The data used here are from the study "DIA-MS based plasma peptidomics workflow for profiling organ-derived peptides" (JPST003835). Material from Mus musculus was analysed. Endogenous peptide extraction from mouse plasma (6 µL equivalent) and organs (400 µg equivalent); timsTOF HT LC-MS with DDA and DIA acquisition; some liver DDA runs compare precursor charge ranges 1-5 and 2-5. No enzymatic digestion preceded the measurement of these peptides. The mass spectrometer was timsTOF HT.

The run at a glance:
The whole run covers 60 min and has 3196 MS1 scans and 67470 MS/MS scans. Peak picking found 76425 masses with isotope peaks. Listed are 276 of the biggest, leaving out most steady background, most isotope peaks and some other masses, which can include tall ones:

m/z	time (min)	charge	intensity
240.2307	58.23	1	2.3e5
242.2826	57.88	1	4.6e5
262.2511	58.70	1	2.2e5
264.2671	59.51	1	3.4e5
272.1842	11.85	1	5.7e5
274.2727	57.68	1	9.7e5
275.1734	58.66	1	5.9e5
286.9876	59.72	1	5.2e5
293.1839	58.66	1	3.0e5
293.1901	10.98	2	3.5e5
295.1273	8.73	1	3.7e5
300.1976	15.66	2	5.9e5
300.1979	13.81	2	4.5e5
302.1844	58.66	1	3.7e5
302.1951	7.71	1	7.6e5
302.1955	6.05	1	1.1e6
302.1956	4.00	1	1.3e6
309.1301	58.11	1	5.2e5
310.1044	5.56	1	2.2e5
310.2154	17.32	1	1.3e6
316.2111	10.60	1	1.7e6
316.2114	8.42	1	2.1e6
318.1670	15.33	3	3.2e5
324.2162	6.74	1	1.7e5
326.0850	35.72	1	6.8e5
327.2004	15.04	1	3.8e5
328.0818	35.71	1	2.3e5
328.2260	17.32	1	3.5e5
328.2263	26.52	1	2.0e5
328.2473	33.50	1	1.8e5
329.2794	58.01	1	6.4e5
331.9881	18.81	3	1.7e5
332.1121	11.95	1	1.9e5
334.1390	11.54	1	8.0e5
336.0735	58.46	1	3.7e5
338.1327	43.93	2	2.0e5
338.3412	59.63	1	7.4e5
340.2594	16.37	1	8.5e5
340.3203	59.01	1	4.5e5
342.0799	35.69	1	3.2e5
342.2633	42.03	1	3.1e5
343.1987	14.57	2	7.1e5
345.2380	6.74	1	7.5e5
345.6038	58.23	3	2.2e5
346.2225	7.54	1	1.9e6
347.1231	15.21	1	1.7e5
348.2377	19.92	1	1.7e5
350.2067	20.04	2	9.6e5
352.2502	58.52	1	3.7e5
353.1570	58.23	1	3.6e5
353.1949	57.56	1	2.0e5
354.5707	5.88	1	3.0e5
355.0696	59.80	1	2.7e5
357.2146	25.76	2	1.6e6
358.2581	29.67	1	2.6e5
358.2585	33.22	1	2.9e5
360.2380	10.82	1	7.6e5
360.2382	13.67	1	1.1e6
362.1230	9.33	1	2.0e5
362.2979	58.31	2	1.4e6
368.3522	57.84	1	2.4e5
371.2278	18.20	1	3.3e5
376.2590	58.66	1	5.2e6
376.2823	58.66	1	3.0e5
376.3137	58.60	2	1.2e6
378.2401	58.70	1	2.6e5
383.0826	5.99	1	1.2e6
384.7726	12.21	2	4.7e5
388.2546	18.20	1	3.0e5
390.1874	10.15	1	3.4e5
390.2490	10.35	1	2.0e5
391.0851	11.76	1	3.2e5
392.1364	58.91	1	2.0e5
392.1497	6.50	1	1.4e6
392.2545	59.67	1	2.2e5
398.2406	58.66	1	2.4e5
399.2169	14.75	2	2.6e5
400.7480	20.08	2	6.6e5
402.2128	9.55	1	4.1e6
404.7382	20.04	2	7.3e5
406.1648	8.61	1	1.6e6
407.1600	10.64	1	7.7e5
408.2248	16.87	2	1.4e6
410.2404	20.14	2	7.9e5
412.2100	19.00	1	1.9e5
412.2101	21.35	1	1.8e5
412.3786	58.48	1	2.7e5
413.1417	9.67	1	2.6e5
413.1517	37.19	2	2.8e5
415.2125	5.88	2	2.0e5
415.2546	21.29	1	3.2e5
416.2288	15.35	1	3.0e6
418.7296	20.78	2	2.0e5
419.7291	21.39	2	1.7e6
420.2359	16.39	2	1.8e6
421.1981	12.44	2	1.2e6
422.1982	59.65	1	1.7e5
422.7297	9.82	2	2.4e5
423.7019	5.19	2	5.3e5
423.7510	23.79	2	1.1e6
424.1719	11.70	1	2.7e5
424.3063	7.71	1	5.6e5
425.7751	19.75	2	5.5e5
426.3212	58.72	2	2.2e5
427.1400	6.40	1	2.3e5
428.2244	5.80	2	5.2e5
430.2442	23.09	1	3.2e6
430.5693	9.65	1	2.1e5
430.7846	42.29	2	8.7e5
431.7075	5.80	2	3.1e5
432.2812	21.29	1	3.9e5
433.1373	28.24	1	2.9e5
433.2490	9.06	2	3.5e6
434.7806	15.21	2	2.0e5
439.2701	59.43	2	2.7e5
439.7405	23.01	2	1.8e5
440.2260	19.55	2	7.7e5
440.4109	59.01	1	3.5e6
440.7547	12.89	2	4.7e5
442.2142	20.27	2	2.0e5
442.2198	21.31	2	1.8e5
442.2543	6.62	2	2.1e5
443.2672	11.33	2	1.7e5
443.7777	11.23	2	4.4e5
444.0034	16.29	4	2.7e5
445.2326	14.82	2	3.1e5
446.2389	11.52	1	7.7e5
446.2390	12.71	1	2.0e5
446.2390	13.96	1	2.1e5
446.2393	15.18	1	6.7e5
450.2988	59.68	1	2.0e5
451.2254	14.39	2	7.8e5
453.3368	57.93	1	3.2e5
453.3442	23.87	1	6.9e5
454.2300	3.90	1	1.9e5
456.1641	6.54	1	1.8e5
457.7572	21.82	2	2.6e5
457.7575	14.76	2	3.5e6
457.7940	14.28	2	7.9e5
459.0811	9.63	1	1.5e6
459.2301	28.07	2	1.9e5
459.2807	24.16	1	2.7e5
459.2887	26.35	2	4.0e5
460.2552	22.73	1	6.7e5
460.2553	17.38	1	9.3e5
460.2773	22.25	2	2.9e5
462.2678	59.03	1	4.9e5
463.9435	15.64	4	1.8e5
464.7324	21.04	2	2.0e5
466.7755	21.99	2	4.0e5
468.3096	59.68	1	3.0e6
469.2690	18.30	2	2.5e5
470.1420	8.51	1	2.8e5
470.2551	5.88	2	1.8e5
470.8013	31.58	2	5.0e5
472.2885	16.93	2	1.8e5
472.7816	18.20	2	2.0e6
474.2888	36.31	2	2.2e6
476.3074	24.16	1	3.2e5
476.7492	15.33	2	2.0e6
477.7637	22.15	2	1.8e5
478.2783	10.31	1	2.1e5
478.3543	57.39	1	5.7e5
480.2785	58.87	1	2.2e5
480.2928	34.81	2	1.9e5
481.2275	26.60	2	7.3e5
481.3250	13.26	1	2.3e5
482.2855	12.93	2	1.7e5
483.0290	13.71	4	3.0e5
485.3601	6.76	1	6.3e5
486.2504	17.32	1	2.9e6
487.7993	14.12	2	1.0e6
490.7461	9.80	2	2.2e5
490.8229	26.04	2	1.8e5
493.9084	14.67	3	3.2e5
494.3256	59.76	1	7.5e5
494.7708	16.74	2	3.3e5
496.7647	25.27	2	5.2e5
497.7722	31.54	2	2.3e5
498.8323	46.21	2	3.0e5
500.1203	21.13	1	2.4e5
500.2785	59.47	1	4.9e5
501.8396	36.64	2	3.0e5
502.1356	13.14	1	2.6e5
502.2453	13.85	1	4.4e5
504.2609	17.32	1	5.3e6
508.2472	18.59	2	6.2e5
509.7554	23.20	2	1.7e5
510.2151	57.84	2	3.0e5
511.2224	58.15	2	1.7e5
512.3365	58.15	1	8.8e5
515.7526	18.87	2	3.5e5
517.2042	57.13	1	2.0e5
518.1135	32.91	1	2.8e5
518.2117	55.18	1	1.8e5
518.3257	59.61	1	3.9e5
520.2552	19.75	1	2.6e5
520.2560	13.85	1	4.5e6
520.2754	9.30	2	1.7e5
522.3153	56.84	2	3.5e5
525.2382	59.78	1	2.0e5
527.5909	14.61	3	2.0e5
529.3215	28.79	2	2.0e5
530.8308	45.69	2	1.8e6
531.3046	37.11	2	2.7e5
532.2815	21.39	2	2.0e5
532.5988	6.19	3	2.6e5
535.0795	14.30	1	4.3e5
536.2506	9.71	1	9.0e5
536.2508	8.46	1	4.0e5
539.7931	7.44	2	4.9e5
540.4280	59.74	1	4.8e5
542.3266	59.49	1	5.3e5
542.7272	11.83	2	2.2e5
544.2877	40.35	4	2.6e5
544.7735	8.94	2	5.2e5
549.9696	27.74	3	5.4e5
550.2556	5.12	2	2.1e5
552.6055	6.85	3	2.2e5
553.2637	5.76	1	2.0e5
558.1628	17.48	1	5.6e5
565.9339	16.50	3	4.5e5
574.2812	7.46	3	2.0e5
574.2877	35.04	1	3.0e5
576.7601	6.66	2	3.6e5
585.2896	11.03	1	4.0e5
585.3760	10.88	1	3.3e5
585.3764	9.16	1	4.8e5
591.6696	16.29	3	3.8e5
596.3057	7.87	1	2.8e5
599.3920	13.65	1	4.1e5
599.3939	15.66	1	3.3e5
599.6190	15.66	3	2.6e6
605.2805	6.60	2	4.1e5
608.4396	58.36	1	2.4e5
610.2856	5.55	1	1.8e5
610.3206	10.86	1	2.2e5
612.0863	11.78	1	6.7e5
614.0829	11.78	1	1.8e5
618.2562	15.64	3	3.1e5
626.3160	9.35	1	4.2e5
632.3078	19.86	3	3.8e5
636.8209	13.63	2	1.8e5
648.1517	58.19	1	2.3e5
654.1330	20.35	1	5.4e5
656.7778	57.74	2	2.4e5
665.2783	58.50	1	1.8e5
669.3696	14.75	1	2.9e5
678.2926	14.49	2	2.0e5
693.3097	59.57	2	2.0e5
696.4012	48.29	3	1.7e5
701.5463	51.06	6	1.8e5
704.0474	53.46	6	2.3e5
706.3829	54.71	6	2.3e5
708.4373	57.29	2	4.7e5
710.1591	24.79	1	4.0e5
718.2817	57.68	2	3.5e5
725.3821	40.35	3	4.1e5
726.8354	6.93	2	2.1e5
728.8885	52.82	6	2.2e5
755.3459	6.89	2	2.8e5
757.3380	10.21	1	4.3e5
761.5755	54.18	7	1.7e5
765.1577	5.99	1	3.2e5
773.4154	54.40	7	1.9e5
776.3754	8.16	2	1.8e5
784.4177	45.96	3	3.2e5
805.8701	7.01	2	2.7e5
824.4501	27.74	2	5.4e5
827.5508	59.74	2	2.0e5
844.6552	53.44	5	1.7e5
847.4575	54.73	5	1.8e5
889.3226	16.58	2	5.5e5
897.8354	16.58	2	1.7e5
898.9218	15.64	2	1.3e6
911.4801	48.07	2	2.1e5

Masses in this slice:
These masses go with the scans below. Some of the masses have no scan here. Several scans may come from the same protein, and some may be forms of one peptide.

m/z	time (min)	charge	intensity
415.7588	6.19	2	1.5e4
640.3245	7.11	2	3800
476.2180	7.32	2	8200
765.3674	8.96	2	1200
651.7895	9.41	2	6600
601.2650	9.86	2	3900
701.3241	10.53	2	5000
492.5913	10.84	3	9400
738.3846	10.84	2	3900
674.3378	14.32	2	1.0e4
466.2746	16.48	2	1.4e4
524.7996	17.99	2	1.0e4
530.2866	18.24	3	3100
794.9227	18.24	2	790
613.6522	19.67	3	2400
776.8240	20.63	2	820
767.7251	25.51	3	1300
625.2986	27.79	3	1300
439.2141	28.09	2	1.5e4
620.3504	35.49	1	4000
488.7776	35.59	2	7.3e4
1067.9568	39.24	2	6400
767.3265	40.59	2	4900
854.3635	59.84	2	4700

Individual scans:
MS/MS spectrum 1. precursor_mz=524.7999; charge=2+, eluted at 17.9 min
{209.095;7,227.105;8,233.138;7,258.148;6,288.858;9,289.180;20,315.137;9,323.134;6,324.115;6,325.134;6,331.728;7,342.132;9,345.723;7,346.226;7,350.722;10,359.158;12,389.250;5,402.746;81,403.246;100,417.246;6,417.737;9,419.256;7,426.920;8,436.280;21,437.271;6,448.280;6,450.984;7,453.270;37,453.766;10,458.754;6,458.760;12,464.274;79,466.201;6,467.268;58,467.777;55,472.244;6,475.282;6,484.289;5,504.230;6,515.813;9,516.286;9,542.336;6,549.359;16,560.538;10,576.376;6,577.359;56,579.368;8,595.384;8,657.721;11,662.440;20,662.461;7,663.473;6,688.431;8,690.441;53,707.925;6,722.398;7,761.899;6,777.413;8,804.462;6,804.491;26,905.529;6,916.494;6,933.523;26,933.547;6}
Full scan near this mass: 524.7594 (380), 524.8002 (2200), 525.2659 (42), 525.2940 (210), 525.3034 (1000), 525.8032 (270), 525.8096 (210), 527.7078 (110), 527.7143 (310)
Top candidate: RGIHLINEP
Match probability: 99%
Not ruled out: none
Fragment ions: 227.105: y2-H2O, 289.180: b5++, 342.132: y3-NH3, 345.723: b6++, 359.158: y3, 402.746: b7++, 436.280: a4, 458.754: b8-NH3++, 464.274: b4, 467.268: b8++, 472.244: y4, 516.286: precursor-NH3++, 549.359: a5, 577.359: b5, 690.441: b6, 804.491: b7, 905.529: a8, 916.494: b8-NH3, 933.523: b8

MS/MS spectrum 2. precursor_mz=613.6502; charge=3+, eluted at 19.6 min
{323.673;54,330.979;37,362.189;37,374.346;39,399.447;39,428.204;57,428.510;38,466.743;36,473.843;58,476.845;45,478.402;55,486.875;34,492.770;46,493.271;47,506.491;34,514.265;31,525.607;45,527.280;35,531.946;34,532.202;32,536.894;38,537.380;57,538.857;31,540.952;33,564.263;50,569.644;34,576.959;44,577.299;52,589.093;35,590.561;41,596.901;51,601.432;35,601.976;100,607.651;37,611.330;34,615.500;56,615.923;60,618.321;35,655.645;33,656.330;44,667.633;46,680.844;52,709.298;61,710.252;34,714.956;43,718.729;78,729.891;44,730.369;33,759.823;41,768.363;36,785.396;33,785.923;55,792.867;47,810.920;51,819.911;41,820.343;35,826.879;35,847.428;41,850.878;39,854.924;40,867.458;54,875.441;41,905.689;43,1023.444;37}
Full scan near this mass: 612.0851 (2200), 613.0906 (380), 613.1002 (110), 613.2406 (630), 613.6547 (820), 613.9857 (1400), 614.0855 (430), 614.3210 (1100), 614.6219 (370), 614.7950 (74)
Top candidate: LPVKVTDSGSSEEKLYS
Match probability: 85%
Not ruled out: none
Fragment ions: 428.204: y7++, 492.770: b10++, 493.271: y4-NH3, 527.280: b11-H2O++, 537.380: b5, 607.651: precursor-H2O+++, 656.330: b13-H2O++, 768.363: y6, 785.923: b15++, 854.924: y16-NH3++, 867.458: b16++

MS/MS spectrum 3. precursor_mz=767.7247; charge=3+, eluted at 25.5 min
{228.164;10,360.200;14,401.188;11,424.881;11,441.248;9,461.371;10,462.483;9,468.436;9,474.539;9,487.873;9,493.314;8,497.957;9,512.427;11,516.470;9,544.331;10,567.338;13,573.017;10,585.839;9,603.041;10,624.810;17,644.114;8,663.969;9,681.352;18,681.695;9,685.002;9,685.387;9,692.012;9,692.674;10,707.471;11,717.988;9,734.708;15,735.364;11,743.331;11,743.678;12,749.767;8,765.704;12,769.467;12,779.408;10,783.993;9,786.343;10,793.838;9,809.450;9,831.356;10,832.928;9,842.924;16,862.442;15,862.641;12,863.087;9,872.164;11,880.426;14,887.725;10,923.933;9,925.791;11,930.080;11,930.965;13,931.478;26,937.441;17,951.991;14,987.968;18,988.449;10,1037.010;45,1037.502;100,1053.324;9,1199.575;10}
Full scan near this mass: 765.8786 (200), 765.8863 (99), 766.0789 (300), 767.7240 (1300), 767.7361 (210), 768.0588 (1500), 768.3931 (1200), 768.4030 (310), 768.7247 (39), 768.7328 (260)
Top candidate: VKVTDSGSSEEKLYSLHPDPI
Match probability: 90%
Not ruled out: none
Fragment ions: 862.442: b16++, 930.965: b17++, 937.441: y17++, 987.968: y18++, 1037.010: b19++, 1037.502: y19++

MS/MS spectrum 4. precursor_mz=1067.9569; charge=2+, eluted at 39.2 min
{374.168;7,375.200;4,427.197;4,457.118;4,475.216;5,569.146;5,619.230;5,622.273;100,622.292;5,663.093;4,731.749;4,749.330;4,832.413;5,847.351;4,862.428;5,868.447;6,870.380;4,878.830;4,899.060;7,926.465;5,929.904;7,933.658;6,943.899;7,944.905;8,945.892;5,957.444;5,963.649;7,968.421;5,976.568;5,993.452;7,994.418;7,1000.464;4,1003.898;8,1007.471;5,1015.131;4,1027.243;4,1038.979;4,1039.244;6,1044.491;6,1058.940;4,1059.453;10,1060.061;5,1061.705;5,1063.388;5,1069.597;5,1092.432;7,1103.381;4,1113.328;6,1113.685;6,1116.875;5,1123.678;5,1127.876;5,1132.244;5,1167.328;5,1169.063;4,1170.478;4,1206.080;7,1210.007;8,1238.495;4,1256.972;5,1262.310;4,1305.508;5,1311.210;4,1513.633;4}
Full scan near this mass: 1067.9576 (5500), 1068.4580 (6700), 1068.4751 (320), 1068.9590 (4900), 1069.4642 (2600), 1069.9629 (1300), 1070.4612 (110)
Top candidate: IMGHYDENMPDPLPEFTE
Match probability: 90%
Not ruled out: none
Fragment ions: 374.168: int(PEF), 475.216: int(PEFT), 622.273: y5, 832.413: y7, 870.380: b15++, 943.899: b16++, 945.892: y16++, 994.418: b17++, 1044.491: y9, 1058.940: precursor-H2O++, 1059.453: precursor-NH3++, 1170.478: b10-H2O, 1513.633: b13

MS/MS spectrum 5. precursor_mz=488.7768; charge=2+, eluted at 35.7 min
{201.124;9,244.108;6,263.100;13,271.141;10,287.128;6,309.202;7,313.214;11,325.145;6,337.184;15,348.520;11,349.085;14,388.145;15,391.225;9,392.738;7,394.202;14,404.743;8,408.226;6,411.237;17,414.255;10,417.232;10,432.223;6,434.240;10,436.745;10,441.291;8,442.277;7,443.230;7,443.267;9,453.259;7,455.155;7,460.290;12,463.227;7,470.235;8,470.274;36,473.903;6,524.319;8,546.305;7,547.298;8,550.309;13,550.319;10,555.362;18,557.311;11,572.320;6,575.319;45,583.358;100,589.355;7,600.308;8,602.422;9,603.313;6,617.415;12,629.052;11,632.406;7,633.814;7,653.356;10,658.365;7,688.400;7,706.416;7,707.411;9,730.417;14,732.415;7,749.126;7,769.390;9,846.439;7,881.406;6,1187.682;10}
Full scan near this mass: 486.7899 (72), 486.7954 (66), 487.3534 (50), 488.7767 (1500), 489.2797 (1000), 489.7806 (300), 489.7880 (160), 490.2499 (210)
Top candidate: NGVKAIFDL
Match probability: 98%
Not ruled out: none
Fragment ions: 271.141: b3, 394.202: y3, 442.277: a5, 460.290: int(KAIF), 470.274: b5, 555.362: a6, 583.358: b6, 688.400: y6-H2O, 706.416: y6

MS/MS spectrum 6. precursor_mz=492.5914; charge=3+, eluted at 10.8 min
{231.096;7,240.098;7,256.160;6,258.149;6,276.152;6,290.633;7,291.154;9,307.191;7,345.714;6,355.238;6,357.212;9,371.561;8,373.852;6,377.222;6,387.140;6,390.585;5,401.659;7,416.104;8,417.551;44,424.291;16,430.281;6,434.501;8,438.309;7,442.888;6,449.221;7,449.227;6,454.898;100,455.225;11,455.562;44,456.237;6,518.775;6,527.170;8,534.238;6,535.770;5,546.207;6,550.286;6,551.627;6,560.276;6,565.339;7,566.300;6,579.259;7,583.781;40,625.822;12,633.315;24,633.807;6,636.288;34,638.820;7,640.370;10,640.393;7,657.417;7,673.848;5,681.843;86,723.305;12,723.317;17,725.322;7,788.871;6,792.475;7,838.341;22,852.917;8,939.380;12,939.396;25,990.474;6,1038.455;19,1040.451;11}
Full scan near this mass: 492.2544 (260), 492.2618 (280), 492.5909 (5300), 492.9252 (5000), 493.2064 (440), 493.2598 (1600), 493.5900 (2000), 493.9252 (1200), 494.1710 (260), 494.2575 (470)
Top candidate: LPVKVTDSGSSEEK
Match probability: 99%
Not ruled out: none
Fragment ions: 258.149: y2-H2O, 276.152: y2, 377.222: b7++, 424.291: int(PVKV), 438.309: b4, 454.898: y13+++, 579.259: y5, 583.781: y11++, 633.315: y12++, 636.288: y6, 640.370: int(PVKVTD), 681.843: y13++, 723.317: y7, 838.341: y8, 939.396: y9, 1038.455: y10

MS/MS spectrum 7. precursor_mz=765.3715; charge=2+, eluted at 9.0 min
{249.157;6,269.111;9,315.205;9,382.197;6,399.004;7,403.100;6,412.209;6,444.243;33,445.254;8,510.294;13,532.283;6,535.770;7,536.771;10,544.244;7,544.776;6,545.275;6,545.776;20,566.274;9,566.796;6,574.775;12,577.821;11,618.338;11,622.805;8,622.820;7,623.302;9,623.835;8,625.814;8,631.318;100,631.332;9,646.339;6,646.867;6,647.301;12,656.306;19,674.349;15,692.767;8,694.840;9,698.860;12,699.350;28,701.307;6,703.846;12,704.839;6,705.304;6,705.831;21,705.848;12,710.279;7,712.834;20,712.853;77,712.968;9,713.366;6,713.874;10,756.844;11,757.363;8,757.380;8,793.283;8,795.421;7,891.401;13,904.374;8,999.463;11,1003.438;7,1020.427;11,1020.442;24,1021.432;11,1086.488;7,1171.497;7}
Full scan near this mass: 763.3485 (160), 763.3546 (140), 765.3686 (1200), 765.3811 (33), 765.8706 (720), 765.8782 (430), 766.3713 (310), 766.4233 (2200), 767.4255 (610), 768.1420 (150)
Top candidate: KVTDSGSSEEKLYS
Match probability: 99%
Not ruled out: none
Fragment ions: 269.111: y2, 382.197: y3, 444.243: b4, 510.294: y4, 574.775: b11++, 622.805: b12-NH3++, 623.302: b12-NH3++ 13C, 631.318: b12++, 703.846: b13-H2O++, 712.853: b13++, 756.844: precursor-NH3++, 891.401: b9, 999.463: y9, 1003.438: b10-NH3, 1020.442: b10, 1086.488: y10

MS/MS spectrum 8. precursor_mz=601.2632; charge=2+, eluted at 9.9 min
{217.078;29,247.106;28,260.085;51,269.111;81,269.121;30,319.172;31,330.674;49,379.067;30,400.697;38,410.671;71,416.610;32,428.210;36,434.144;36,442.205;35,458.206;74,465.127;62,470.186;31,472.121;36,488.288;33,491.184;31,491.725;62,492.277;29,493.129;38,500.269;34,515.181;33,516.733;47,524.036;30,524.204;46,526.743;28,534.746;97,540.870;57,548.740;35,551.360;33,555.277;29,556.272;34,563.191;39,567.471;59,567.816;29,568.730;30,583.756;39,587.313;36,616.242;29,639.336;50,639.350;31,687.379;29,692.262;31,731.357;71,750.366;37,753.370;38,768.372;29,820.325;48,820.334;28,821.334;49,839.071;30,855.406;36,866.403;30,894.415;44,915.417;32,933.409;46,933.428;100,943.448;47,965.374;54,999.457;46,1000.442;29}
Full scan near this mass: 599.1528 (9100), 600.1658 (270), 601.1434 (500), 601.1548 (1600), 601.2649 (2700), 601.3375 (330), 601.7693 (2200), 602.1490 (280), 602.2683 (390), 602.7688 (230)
Relative to scan 7, the neutral mass is about 328.22 Da lighter. The peaks in common include scan 7's y2 and y9. Shifted by that mass, divided by the ion's charge: that scan's b9 to 563.191 (b6 here), b11++ to 410.671 (b8++ here), b13++ to 548.740 (b10++ here).
Top candidate: DSGSSEEKLYS
Match probability: 99%
Not ruled out: none
Fragment ions: 260.085: b3, 269.111: y2, 410.671: b8++, 428.210: y7++, 434.144: b5, 458.206: b9-H2O++, 491.725: y9-NH3++, 492.277: y4-H2O, 500.269: int(EEKL), 534.746: y10-H2O++, 548.740: b10++, 563.191: b6, 639.336: y5, 750.366: y6-H2O, 768.372: y6, 820.334: b8, 855.406: y7, 933.409: b9, 999.457: y9

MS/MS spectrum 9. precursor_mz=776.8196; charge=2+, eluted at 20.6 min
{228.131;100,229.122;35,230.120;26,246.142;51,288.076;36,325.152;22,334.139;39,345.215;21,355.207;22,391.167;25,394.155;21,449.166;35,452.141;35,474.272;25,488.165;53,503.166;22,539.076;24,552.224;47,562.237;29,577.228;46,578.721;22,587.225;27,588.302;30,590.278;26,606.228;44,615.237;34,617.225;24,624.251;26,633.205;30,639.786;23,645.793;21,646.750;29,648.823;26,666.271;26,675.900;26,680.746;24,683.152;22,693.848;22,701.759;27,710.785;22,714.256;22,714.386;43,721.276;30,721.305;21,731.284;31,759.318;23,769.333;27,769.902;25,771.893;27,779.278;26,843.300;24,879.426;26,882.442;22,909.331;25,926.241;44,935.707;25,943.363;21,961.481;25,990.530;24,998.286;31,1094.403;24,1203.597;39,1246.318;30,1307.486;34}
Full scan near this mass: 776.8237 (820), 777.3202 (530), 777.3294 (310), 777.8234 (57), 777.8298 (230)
Top candidate: GEFDQGSDEENVQV
Match probability: 99%
Not ruled out: none
Fragment ions: 229.122: y2-NH3, 246.142: y2, 334.139: b3, 345.215: y3, 449.166: b4, 577.228: b5, 588.302: y5, 617.225: b6-NH3, 721.276: b7, 1094.403: b10, 1307.486: b12

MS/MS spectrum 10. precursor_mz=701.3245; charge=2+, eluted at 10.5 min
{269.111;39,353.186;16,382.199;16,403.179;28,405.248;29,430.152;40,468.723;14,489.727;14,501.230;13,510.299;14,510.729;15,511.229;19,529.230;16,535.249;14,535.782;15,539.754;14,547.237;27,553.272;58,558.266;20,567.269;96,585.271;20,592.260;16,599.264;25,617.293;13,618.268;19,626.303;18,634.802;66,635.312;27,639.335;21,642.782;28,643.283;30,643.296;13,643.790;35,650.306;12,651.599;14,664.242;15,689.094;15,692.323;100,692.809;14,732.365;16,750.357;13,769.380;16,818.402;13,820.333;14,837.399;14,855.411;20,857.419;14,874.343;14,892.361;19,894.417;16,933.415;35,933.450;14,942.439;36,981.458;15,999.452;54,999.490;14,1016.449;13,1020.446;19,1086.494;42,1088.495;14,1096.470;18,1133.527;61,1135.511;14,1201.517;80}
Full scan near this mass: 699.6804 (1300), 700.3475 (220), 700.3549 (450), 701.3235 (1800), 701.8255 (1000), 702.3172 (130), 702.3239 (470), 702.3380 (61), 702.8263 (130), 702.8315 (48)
Relative to scan 7, this peptide measures about 128.09 Da lighter. The peaks in common include scan 7's y2, y3, y4, y9 and y10. Moved by the same mass, divided by the ion's charge: that scan's b10 to 892.361 (b9 here), b11++ to 510.729 (b10++ here), b12++ to 567.269 (b11++ here).
Top candidate: VTDSGSSEEKLYS
Match probability: 99%
Not ruled out: none
Fragment ions: 269.111: y2, 382.199: y3, 403.179: b4, 405.248: int(KLY), 510.299: y4, 510.729: b10++, 529.230: b6-H2O, 547.237: b6, 558.266: b11-H2O++, 567.269: b11++, 592.260: y11-H2O++, 639.335: y5, 642.782: y12-H2O++, 643.283: y12-NH3++, 643.790: y12-NH3++ 13C, 692.323: precursor-H2O++, 692.809: precursor-NH3++, 750.357: y6-H2O, 837.399: y7-H2O, 855.411: y7, 874.343: b9-H2O, 892.361: b9, 942.439: y8, 981.458: y9-H2O, 999.452: y9, 1020.446: b10, 1086.494: y10, 1133.527: b11, 1201.517: y11

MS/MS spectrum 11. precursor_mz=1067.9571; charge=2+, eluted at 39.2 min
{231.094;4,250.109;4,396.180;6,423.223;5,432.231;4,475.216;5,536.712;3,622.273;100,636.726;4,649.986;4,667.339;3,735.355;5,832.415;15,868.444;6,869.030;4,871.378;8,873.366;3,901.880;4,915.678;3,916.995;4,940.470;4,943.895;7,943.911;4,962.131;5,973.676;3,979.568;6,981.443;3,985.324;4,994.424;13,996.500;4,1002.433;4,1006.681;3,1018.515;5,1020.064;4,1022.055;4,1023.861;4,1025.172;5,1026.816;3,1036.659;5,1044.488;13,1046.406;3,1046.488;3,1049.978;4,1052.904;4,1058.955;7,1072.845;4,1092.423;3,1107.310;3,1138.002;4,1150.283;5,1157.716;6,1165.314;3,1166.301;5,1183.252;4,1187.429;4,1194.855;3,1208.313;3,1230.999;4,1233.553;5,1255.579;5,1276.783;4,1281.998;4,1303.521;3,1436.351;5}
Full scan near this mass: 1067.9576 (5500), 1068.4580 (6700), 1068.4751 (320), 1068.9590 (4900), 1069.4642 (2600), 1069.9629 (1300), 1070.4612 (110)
The same precursor as scan 4 and at about the same time. The peaks in common include that scan's b16++, b17++, y5, y7 and y9.
Top candidate: IMGHYDENMPDPLPEFTE
Match probability: 90%
Not ruled out: none
Fragment ions: 231.094: y2-H2O, 396.180: y3, 423.223: int(PDPL), 622.273: y5, 735.355: y6, 832.415: y7, 943.911: b16++, 994.424: b17++, 1044.488: y9, 1058.955: precursor-H2O++, 1303.521: b11

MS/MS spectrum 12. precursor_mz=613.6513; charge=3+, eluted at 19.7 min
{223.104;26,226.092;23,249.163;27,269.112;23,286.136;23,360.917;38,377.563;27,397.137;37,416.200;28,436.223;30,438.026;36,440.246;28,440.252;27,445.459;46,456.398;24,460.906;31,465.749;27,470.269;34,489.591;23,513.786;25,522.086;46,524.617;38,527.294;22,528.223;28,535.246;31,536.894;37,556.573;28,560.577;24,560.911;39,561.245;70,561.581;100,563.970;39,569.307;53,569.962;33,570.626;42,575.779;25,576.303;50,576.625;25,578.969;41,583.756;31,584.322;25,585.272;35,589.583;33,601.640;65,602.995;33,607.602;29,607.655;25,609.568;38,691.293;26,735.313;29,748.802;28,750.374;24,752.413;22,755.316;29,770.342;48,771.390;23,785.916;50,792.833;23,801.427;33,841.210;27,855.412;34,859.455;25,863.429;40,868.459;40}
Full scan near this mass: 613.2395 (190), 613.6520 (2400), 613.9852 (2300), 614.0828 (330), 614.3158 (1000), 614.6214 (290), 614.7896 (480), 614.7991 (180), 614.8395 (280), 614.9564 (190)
Compared with scan 10, this peptide measures about 437.30 Da heavier. The peaks in common include that scan's y2 and y7. Moved by the same mass, divided by the ion's charge: scan 10's b11++ to 785.916 (b15++ here).
Top candidate: LPVKVTDSGSSEEKLYS
Match probability: 60%
Not ruled out: none
Fragment ions: 269.112: y2, 440.252: b9-H2O++, 535.246: y10-NH3++, 607.655: precursor-H2O+++, 750.374: y6-H2O, 785.916: b15++, 855.412: y7, 863.429: y16++

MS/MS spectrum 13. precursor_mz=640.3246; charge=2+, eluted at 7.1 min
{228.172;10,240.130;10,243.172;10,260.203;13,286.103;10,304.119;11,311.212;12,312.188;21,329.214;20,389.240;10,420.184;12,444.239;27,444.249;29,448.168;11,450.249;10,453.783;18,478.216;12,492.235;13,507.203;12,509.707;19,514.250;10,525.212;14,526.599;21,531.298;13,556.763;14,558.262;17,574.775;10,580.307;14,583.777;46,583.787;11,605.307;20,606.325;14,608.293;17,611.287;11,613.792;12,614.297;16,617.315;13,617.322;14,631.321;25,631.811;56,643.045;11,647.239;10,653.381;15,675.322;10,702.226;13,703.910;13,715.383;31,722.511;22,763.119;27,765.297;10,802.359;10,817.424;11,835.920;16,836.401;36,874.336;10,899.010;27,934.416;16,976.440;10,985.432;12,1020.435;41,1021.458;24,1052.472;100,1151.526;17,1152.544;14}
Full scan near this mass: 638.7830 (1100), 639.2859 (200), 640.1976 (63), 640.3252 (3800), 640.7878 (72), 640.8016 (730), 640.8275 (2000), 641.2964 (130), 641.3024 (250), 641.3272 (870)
Against scan 7, the neutral mass is about 250.09 Da lighter. The peaks in common include scan 7's b4, b10 and b11++. Moved by the same mass: scan 7's y10 to 836.401 (y8 here).
Top candidate: KVTDSGSSEEKL
Match probability: 99%
Not ruled out: none
Fragment ions: 228.172: b2, 243.172: y2-NH3, 311.212: b3-H2O, 312.188: b3-NH3, 329.214: b3, 389.240: y3, 444.249: b4, 514.250: b5-NH3, 574.775: b11++, 605.307: y5, 631.321: precursor-H2O++, 631.811: precursor-NH3++, 675.322: b7, 836.401: y8, 934.416: y9-NH3, 1020.435: b10, 1052.472: y10, 1151.526: y11

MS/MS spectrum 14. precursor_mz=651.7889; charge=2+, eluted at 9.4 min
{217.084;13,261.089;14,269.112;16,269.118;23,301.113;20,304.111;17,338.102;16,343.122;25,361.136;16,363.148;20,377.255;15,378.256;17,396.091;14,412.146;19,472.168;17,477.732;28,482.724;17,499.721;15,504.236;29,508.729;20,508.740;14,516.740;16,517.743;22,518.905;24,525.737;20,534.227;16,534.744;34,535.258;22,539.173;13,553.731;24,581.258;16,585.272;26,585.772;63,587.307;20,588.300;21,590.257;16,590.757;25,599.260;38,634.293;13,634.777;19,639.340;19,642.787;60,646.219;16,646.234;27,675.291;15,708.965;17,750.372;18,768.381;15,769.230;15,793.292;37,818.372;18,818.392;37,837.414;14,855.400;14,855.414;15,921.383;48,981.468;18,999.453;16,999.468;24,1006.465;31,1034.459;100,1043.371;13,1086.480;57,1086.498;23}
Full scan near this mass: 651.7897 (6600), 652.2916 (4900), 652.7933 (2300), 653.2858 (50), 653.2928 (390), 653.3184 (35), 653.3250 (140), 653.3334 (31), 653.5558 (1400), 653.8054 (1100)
Compared with scan 10, the neutral mass is about 99.07 Da lighter. The peaks in common include that scan's y2, y5, y7, y9 and y10. Shifted by that mass, divided by the ion's charge: scan 10's b4 to 304.111 (b3 here), b9 to 793.292 (b8 here), b10 to 921.383 (b9 here), b11 to 1034.459 (b10 here), b11++ to 517.743 (b10++ here).
Top candidate: TDSGSSEEKLYS
Match probability: 99%
Not ruled out: none
Fragment ions: 217.084: b2, 269.112: y2, 304.111: b3, 343.122: b4-H2O, 361.136: b4, 508.729: b10-H2O++, 517.743: b10++, 534.744: y10-H2O++, 590.257: b11-H2O++, 590.757: b11-NH3++, 599.260: b11++, 639.340: y5, 642.787: precursor-H2O++, 646.234: b7-H2O, 750.372: y6-H2O, 768.381: y6, 793.292: b8, 837.414: y7-H2O, 855.414: y7, 921.383: b9, 981.468: y9-H2O, 999.468: y9, 1034.459: b10, 1086.498: y10

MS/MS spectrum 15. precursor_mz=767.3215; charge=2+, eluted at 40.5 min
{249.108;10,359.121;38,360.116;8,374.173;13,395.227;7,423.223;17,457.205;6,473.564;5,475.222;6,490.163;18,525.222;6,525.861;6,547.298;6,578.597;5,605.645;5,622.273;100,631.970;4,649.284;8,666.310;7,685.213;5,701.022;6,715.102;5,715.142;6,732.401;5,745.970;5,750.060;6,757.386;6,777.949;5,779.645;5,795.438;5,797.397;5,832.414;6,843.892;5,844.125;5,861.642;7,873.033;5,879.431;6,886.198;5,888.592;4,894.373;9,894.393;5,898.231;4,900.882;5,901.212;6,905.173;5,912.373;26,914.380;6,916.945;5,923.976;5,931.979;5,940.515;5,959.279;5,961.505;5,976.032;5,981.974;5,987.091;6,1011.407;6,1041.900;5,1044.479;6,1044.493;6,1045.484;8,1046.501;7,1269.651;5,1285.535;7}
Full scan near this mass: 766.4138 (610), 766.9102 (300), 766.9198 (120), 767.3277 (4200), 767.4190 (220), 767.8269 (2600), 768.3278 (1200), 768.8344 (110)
Compared with scan 4, the neutral mass is about 601.27 Da lighter. The peaks in common include scan 4's y5, y7 and y9. Moved by the same mass: scan 4's b13 to 912.373 (b8 here).
Top candidate: DENMPDPLPEFTE
Match probability: 99%
Not ruled out: none
Fragment ions: 249.108: y2, 359.121: b3, 374.173: int(PEF), 423.223: int(PDPL), 475.222: int(PEFT), 490.163: b4, 525.222: y4, 622.273: y5, 685.213: b6-NH3, 832.414: y7, 894.373: b8-H2O, 912.373: b8, 1044.493: y9, 1285.535: b11

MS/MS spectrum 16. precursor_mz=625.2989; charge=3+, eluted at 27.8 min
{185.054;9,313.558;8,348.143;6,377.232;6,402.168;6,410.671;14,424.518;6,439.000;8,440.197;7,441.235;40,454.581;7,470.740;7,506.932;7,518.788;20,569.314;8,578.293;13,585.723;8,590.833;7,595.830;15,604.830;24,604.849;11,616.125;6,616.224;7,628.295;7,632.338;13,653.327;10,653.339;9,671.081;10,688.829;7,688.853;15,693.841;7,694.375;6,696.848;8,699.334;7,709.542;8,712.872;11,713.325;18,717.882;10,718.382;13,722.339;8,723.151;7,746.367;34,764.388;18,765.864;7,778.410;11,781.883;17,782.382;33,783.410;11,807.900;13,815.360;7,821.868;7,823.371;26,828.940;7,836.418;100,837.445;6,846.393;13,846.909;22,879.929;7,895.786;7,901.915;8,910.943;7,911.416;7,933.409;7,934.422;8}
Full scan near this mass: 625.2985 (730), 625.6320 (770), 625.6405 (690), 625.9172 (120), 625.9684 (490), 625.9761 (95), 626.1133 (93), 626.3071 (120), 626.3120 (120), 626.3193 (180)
Relative to scan 8, the neutral mass is about 672.36 Da heavier. Recurring here: that scan's b8++ and b9. Moved by the same mass, divided by the ion's charge: scan 8's y7++ to 764.388 (y13++ here).
Top candidate: DSGSSEEKLYSLHPDPI
Match probability: 99%
Not ruled out: none
Fragment ions: 185.054: b2-H2O, 410.671: b8++, 441.235: y4, 578.293: y5, 764.388: y13++, 765.864: b14++, 778.410: y7, 807.900: y14++, 823.371: b15++, 836.418: y15++, 879.929: y16++, 933.409: b9

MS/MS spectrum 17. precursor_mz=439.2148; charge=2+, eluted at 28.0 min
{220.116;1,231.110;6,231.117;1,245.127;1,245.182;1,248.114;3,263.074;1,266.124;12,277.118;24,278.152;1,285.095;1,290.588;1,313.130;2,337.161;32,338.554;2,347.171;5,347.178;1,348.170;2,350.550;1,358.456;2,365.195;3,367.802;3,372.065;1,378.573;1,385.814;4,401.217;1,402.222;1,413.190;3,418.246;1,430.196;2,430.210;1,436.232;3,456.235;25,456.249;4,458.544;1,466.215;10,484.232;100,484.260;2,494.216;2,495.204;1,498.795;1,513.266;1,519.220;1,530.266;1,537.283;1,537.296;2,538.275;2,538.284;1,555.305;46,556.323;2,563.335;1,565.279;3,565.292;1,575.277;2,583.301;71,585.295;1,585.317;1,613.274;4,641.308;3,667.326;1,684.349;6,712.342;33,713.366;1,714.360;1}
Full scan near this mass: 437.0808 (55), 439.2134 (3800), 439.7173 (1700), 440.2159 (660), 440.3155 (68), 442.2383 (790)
Top candidate: HGAAFVEF
Match probability: 98%
Not ruled out: none
Fragment ions: 248.114: b3-H2O, 266.124: b3, 277.118: y2-H2O, 337.161: b4, 347.171: int(GAAF), 430.210: precursor-H2O++, 456.235: a5, 466.215: b5-H2O, 484.232: b5, 555.305: a6, 565.292: b6-H2O, 583.301: b6, 684.349: a7, 712.342: b7

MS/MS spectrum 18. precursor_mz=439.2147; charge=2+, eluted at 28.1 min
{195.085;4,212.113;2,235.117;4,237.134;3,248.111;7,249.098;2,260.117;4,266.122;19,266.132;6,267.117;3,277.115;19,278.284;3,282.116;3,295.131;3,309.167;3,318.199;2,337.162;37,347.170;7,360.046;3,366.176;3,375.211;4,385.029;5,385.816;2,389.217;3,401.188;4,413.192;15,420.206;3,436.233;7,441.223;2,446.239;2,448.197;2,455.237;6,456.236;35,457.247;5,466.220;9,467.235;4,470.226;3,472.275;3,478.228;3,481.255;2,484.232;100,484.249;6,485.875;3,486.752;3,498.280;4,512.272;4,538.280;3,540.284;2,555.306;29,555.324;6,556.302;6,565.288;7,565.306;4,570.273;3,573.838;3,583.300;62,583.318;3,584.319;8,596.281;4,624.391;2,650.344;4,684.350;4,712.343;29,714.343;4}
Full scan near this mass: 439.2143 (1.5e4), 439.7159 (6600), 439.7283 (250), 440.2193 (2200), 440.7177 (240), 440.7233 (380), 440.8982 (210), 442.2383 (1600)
The same precursor as scan 17 and at about the same time. Shared peaks include scan 17's b3, b4, b5, b6 and b7.
Top candidate: HGAAFVEF
Match probability: 99%
Not ruled out: none
Fragment ions: 195.085: b2, 248.111: b3-H2O, 266.122: b3, 277.115: y2-H2O, 295.131: y2, 309.167: a4, 337.162: b4, 347.170: int(GAAF), 389.217: int(AAFV), 456.236: a5, 466.220: b5-H2O, 484.232: b5, 555.306: a6, 565.288: b6-H2O, 583.300: b6, 684.350: a7, 712.343: b7

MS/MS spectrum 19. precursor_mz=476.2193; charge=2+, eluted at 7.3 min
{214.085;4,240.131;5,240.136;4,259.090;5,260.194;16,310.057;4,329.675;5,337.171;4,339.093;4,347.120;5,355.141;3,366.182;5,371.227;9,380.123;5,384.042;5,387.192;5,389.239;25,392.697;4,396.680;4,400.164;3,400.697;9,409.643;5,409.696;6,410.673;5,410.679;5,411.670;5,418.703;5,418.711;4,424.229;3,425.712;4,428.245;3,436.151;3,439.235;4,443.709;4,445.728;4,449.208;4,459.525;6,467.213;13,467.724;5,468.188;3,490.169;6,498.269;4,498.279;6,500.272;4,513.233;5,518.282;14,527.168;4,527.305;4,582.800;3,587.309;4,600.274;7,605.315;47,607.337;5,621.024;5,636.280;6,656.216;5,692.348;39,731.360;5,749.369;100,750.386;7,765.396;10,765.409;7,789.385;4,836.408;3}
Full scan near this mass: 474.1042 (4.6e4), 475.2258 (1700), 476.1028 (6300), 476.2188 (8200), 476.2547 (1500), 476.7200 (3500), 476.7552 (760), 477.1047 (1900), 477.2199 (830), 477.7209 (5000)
Relative to scan 8, this peptide measures about 250.09 Da lighter. Shared peaks include that scan's b8++. Shifted by that mass: that scan's y5 to 389.239 (y3 here), y6 to 518.282 (y4 here), y7 to 605.315 (y5 here), y9 to 749.369 (y7 here).
Top candidate: DSGSSEEKL
Match probability: 99%
Not ruled out: none
Fragment ions: 259.090: int(EE), 260.194: y2, 347.120: b4, 366.182: y7-H2O++, 371.227: y3-H2O, 389.239: y3, 409.696: y8-H2O++, 410.673: b8++, 418.703: y8++, 467.213: precursor-H2O++, 500.272: y4-H2O, 518.282: y4, 587.309: y5-H2O, 605.315: y5, 692.348: y6, 731.360: y7-H2O, 749.369: y7, 836.408: y8

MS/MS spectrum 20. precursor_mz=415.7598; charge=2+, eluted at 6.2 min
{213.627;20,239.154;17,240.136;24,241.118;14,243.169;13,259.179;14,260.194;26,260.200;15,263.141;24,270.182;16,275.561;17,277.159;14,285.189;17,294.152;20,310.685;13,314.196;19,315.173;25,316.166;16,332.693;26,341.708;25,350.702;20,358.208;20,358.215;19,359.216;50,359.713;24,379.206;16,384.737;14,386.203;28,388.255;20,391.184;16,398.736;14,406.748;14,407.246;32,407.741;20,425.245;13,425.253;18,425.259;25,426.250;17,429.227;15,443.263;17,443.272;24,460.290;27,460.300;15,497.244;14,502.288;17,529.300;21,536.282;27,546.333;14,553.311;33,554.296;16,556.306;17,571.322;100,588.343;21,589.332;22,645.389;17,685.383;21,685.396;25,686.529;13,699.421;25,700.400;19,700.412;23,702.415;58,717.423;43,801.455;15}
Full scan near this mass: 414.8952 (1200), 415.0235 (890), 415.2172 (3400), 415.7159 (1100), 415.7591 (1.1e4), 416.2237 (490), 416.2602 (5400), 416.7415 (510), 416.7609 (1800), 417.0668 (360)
Top candidate: KGVGTQKI
Match probability: 95%
Not ruled out: none
Fragment ions: 243.169: y2-NH3, 260.194: y2, 277.159: b6-H2O++, 285.189: b3, 314.196: y6-H2O++, 358.208: int(TQK), 386.203: int(VGTQ), 388.255: y3, 406.748: precursor-H2O++, 407.246: precursor-NH3++, 425.253: b5-H2O, 443.263: b5, 529.300: y5-NH3, 546.333: y5, 553.311: b6-H2O, 554.296: b6-NH3, 571.322: b6, 645.389: y6, 685.383: y7-NH3, 699.421: b7, 702.415: y7

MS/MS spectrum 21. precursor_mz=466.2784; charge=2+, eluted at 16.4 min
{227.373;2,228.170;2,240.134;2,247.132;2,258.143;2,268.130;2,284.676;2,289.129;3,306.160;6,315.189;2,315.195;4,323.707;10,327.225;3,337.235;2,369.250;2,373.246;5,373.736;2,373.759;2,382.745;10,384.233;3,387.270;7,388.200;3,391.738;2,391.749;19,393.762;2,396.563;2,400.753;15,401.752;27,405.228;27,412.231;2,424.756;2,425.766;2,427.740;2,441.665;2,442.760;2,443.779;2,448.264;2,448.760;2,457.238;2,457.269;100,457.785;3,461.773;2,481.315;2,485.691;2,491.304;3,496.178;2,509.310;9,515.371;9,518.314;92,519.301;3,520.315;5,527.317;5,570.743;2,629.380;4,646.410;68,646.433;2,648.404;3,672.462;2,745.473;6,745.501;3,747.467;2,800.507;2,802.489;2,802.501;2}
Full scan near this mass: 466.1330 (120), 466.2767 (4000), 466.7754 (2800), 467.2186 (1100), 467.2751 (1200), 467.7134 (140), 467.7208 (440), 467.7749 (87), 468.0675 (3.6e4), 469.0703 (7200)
Top candidate: EGVKLVRM
Match probability: 90%
Not ruled out: none
Fragment ions: 228.170: int(VK), 258.143: a3, 268.130: b3-H2O, 289.129: y2-NH3, 306.160: y2, 315.195: y5-NH3++, 323.707: y5++, 373.246: y6++, 382.745: b7-H2O++, 388.200: y3-NH3, 391.749: b7++, 401.752: y7++, 405.228: y3, 457.269: precursor-H2O++, 509.310: b5-H2O, 518.314: y4, 527.317: b5, 629.380: y5-NH3, 646.410: y5, 745.473: y6, 802.501: y7

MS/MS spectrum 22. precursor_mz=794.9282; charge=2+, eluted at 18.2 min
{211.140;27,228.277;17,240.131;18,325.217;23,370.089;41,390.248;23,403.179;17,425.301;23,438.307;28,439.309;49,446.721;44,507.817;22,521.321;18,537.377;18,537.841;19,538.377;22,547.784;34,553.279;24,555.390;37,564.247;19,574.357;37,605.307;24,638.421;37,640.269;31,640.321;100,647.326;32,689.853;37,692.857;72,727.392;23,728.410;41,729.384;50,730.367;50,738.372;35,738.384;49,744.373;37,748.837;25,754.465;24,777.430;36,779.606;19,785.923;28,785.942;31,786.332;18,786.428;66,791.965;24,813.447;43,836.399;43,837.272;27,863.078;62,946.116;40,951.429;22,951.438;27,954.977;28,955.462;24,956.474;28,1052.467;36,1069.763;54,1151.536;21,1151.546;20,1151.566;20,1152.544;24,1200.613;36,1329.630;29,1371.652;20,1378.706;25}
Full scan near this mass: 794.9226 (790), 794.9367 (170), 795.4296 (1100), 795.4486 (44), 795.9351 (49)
Relative to scan 6, the neutral mass is about 113.09 Da heavier. Recurring here: scan 6's b4. Moved by the same mass, divided by the ion's charge: scan 6's y7 to 836.399 (y8 here), y8 to 951.429 (y9 here), y9 to 1052.467 (y10 here), y10 to 1151.546 (y11 here), y11++ to 640.321 (y12++ here).
Top candidate: LPVKVTDSGSSEEKL
Match probability: 99%
Not ruled out: none
Fragment ions: 211.140: b2, 403.179: int(VTDS), 438.307: b4, 537.377: b5, 605.307: y5, 638.421: b6, 640.321: y12++, 689.853: y13++, 729.384: b14++, 738.384: y14++, 785.923: precursor-H2O++, 836.399: y8, 951.429: y9, 1052.467: y10, 1151.546: y11, 1152.544: y11 13C, 1200.613: b12, 1329.630: b13, 1378.706: y13

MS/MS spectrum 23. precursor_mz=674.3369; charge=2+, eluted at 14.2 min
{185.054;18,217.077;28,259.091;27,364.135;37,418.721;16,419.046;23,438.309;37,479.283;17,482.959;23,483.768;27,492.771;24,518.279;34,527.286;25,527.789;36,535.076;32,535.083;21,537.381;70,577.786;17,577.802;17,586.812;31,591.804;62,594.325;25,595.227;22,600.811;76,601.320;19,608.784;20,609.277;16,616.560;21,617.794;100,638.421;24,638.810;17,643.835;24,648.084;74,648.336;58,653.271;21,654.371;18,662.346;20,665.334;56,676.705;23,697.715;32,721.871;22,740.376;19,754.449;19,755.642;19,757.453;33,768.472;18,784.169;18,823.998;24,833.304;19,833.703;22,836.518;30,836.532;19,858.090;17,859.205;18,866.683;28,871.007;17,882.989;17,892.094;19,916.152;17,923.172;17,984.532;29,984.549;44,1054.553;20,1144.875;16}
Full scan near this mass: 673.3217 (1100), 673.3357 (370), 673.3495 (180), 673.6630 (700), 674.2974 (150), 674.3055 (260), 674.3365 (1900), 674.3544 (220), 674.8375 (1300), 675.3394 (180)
Compared with scan 6, the neutral mass is about 128.09 Da lighter. Shared peaks include scan 6's b4. Moved by the same mass, divided by the ion's charge: scan 6's y7 to 595.227 (y6 here), y13++ to 617.794 (y12++ here).
Top candidate: LPVKVTDSGSSEE
Match probability: 99%
Not ruled out: none
Fragment ions: 259.091: y2-H2O, 364.135: y3, 438.309: b4, 483.768: b10-H2O++, 492.771: b10++, 527.286: b11-H2O++, 537.381: b5, 591.804: b12-H2O++, 595.227: y6, 600.811: b12++, 608.784: y12-H2O++, 609.277: y12-NH3++, 617.794: y12++, 638.421: b6, 665.334: precursor-H2O++, 984.532: b10, 1054.553: b11-NH3

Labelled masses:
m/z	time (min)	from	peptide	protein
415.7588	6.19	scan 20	KGVGTQKI	Ddi2
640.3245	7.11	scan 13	KVTDSGSSEEKL	Spp1
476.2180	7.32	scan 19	DSGSSEEKL	Spp1
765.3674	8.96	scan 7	KVTDSGSSEEKLYS	Spp1
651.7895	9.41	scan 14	TDSGSSEEKLYS	Spp1
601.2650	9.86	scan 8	DSGSSEEKLYS	Spp1
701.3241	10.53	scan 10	VTDSGSSEEKLYS	Spp1
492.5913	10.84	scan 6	LPVKVTDSGSSEEK	Spp1
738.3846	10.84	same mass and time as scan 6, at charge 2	LPVKVTDSGSSEEK	Spp1
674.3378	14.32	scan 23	LPVKVTDSGSSEE	Spp1
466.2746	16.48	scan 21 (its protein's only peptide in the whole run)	EGVKLVRM	Ctnna1 (or a close relative) (rests on one peptide)
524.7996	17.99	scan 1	RGIHLINEP	Ttpa
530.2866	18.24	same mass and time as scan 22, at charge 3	LPVKVTDSGSSEEKL	Spp1
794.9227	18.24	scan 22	LPVKVTDSGSSEEKL	Spp1
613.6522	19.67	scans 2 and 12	LPVKVTDSGSSEEKLYS	Spp1
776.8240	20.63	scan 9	GEFDQGSDEENVQV	Ctrb1
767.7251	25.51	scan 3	VKVTDSGSSEEKLYSLHPDPI	Spp1
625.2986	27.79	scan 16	DSGSSEEKLYSLHPDPI	Spp1
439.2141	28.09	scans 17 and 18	HGAAFVEF	Gpcpd1
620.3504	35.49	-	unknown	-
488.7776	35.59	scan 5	NGVKAIFDL	Ttpa
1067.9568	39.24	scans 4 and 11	IMGHYDENMPDPLPEFTE	Col5a2
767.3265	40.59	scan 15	DENMPDPLPEFTE	Col5a2
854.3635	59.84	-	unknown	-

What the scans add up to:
- Scans 1 and 5: 2 peptides of Alpha-tocopherol transfer protein (Ttpa, Q8BWP5). These scans cover residues 152-160 and 192-200 of its 278 residues.
- Scans 2, 3, 6, 7, 8, 10, 13, 14, 16, 19, 22 and 23: 12 peptides of Osteopontin (Spp1, P10923). These scans cover residues 17-39 of its 294 residues. Scan 12 may belong here too.
- Scans 4, 11 and 15: 2 peptides of Collagen alpha-2(V) chain (Col5a2, Q3U962). These scans cover residues 1234-1251 of its 1497 residues.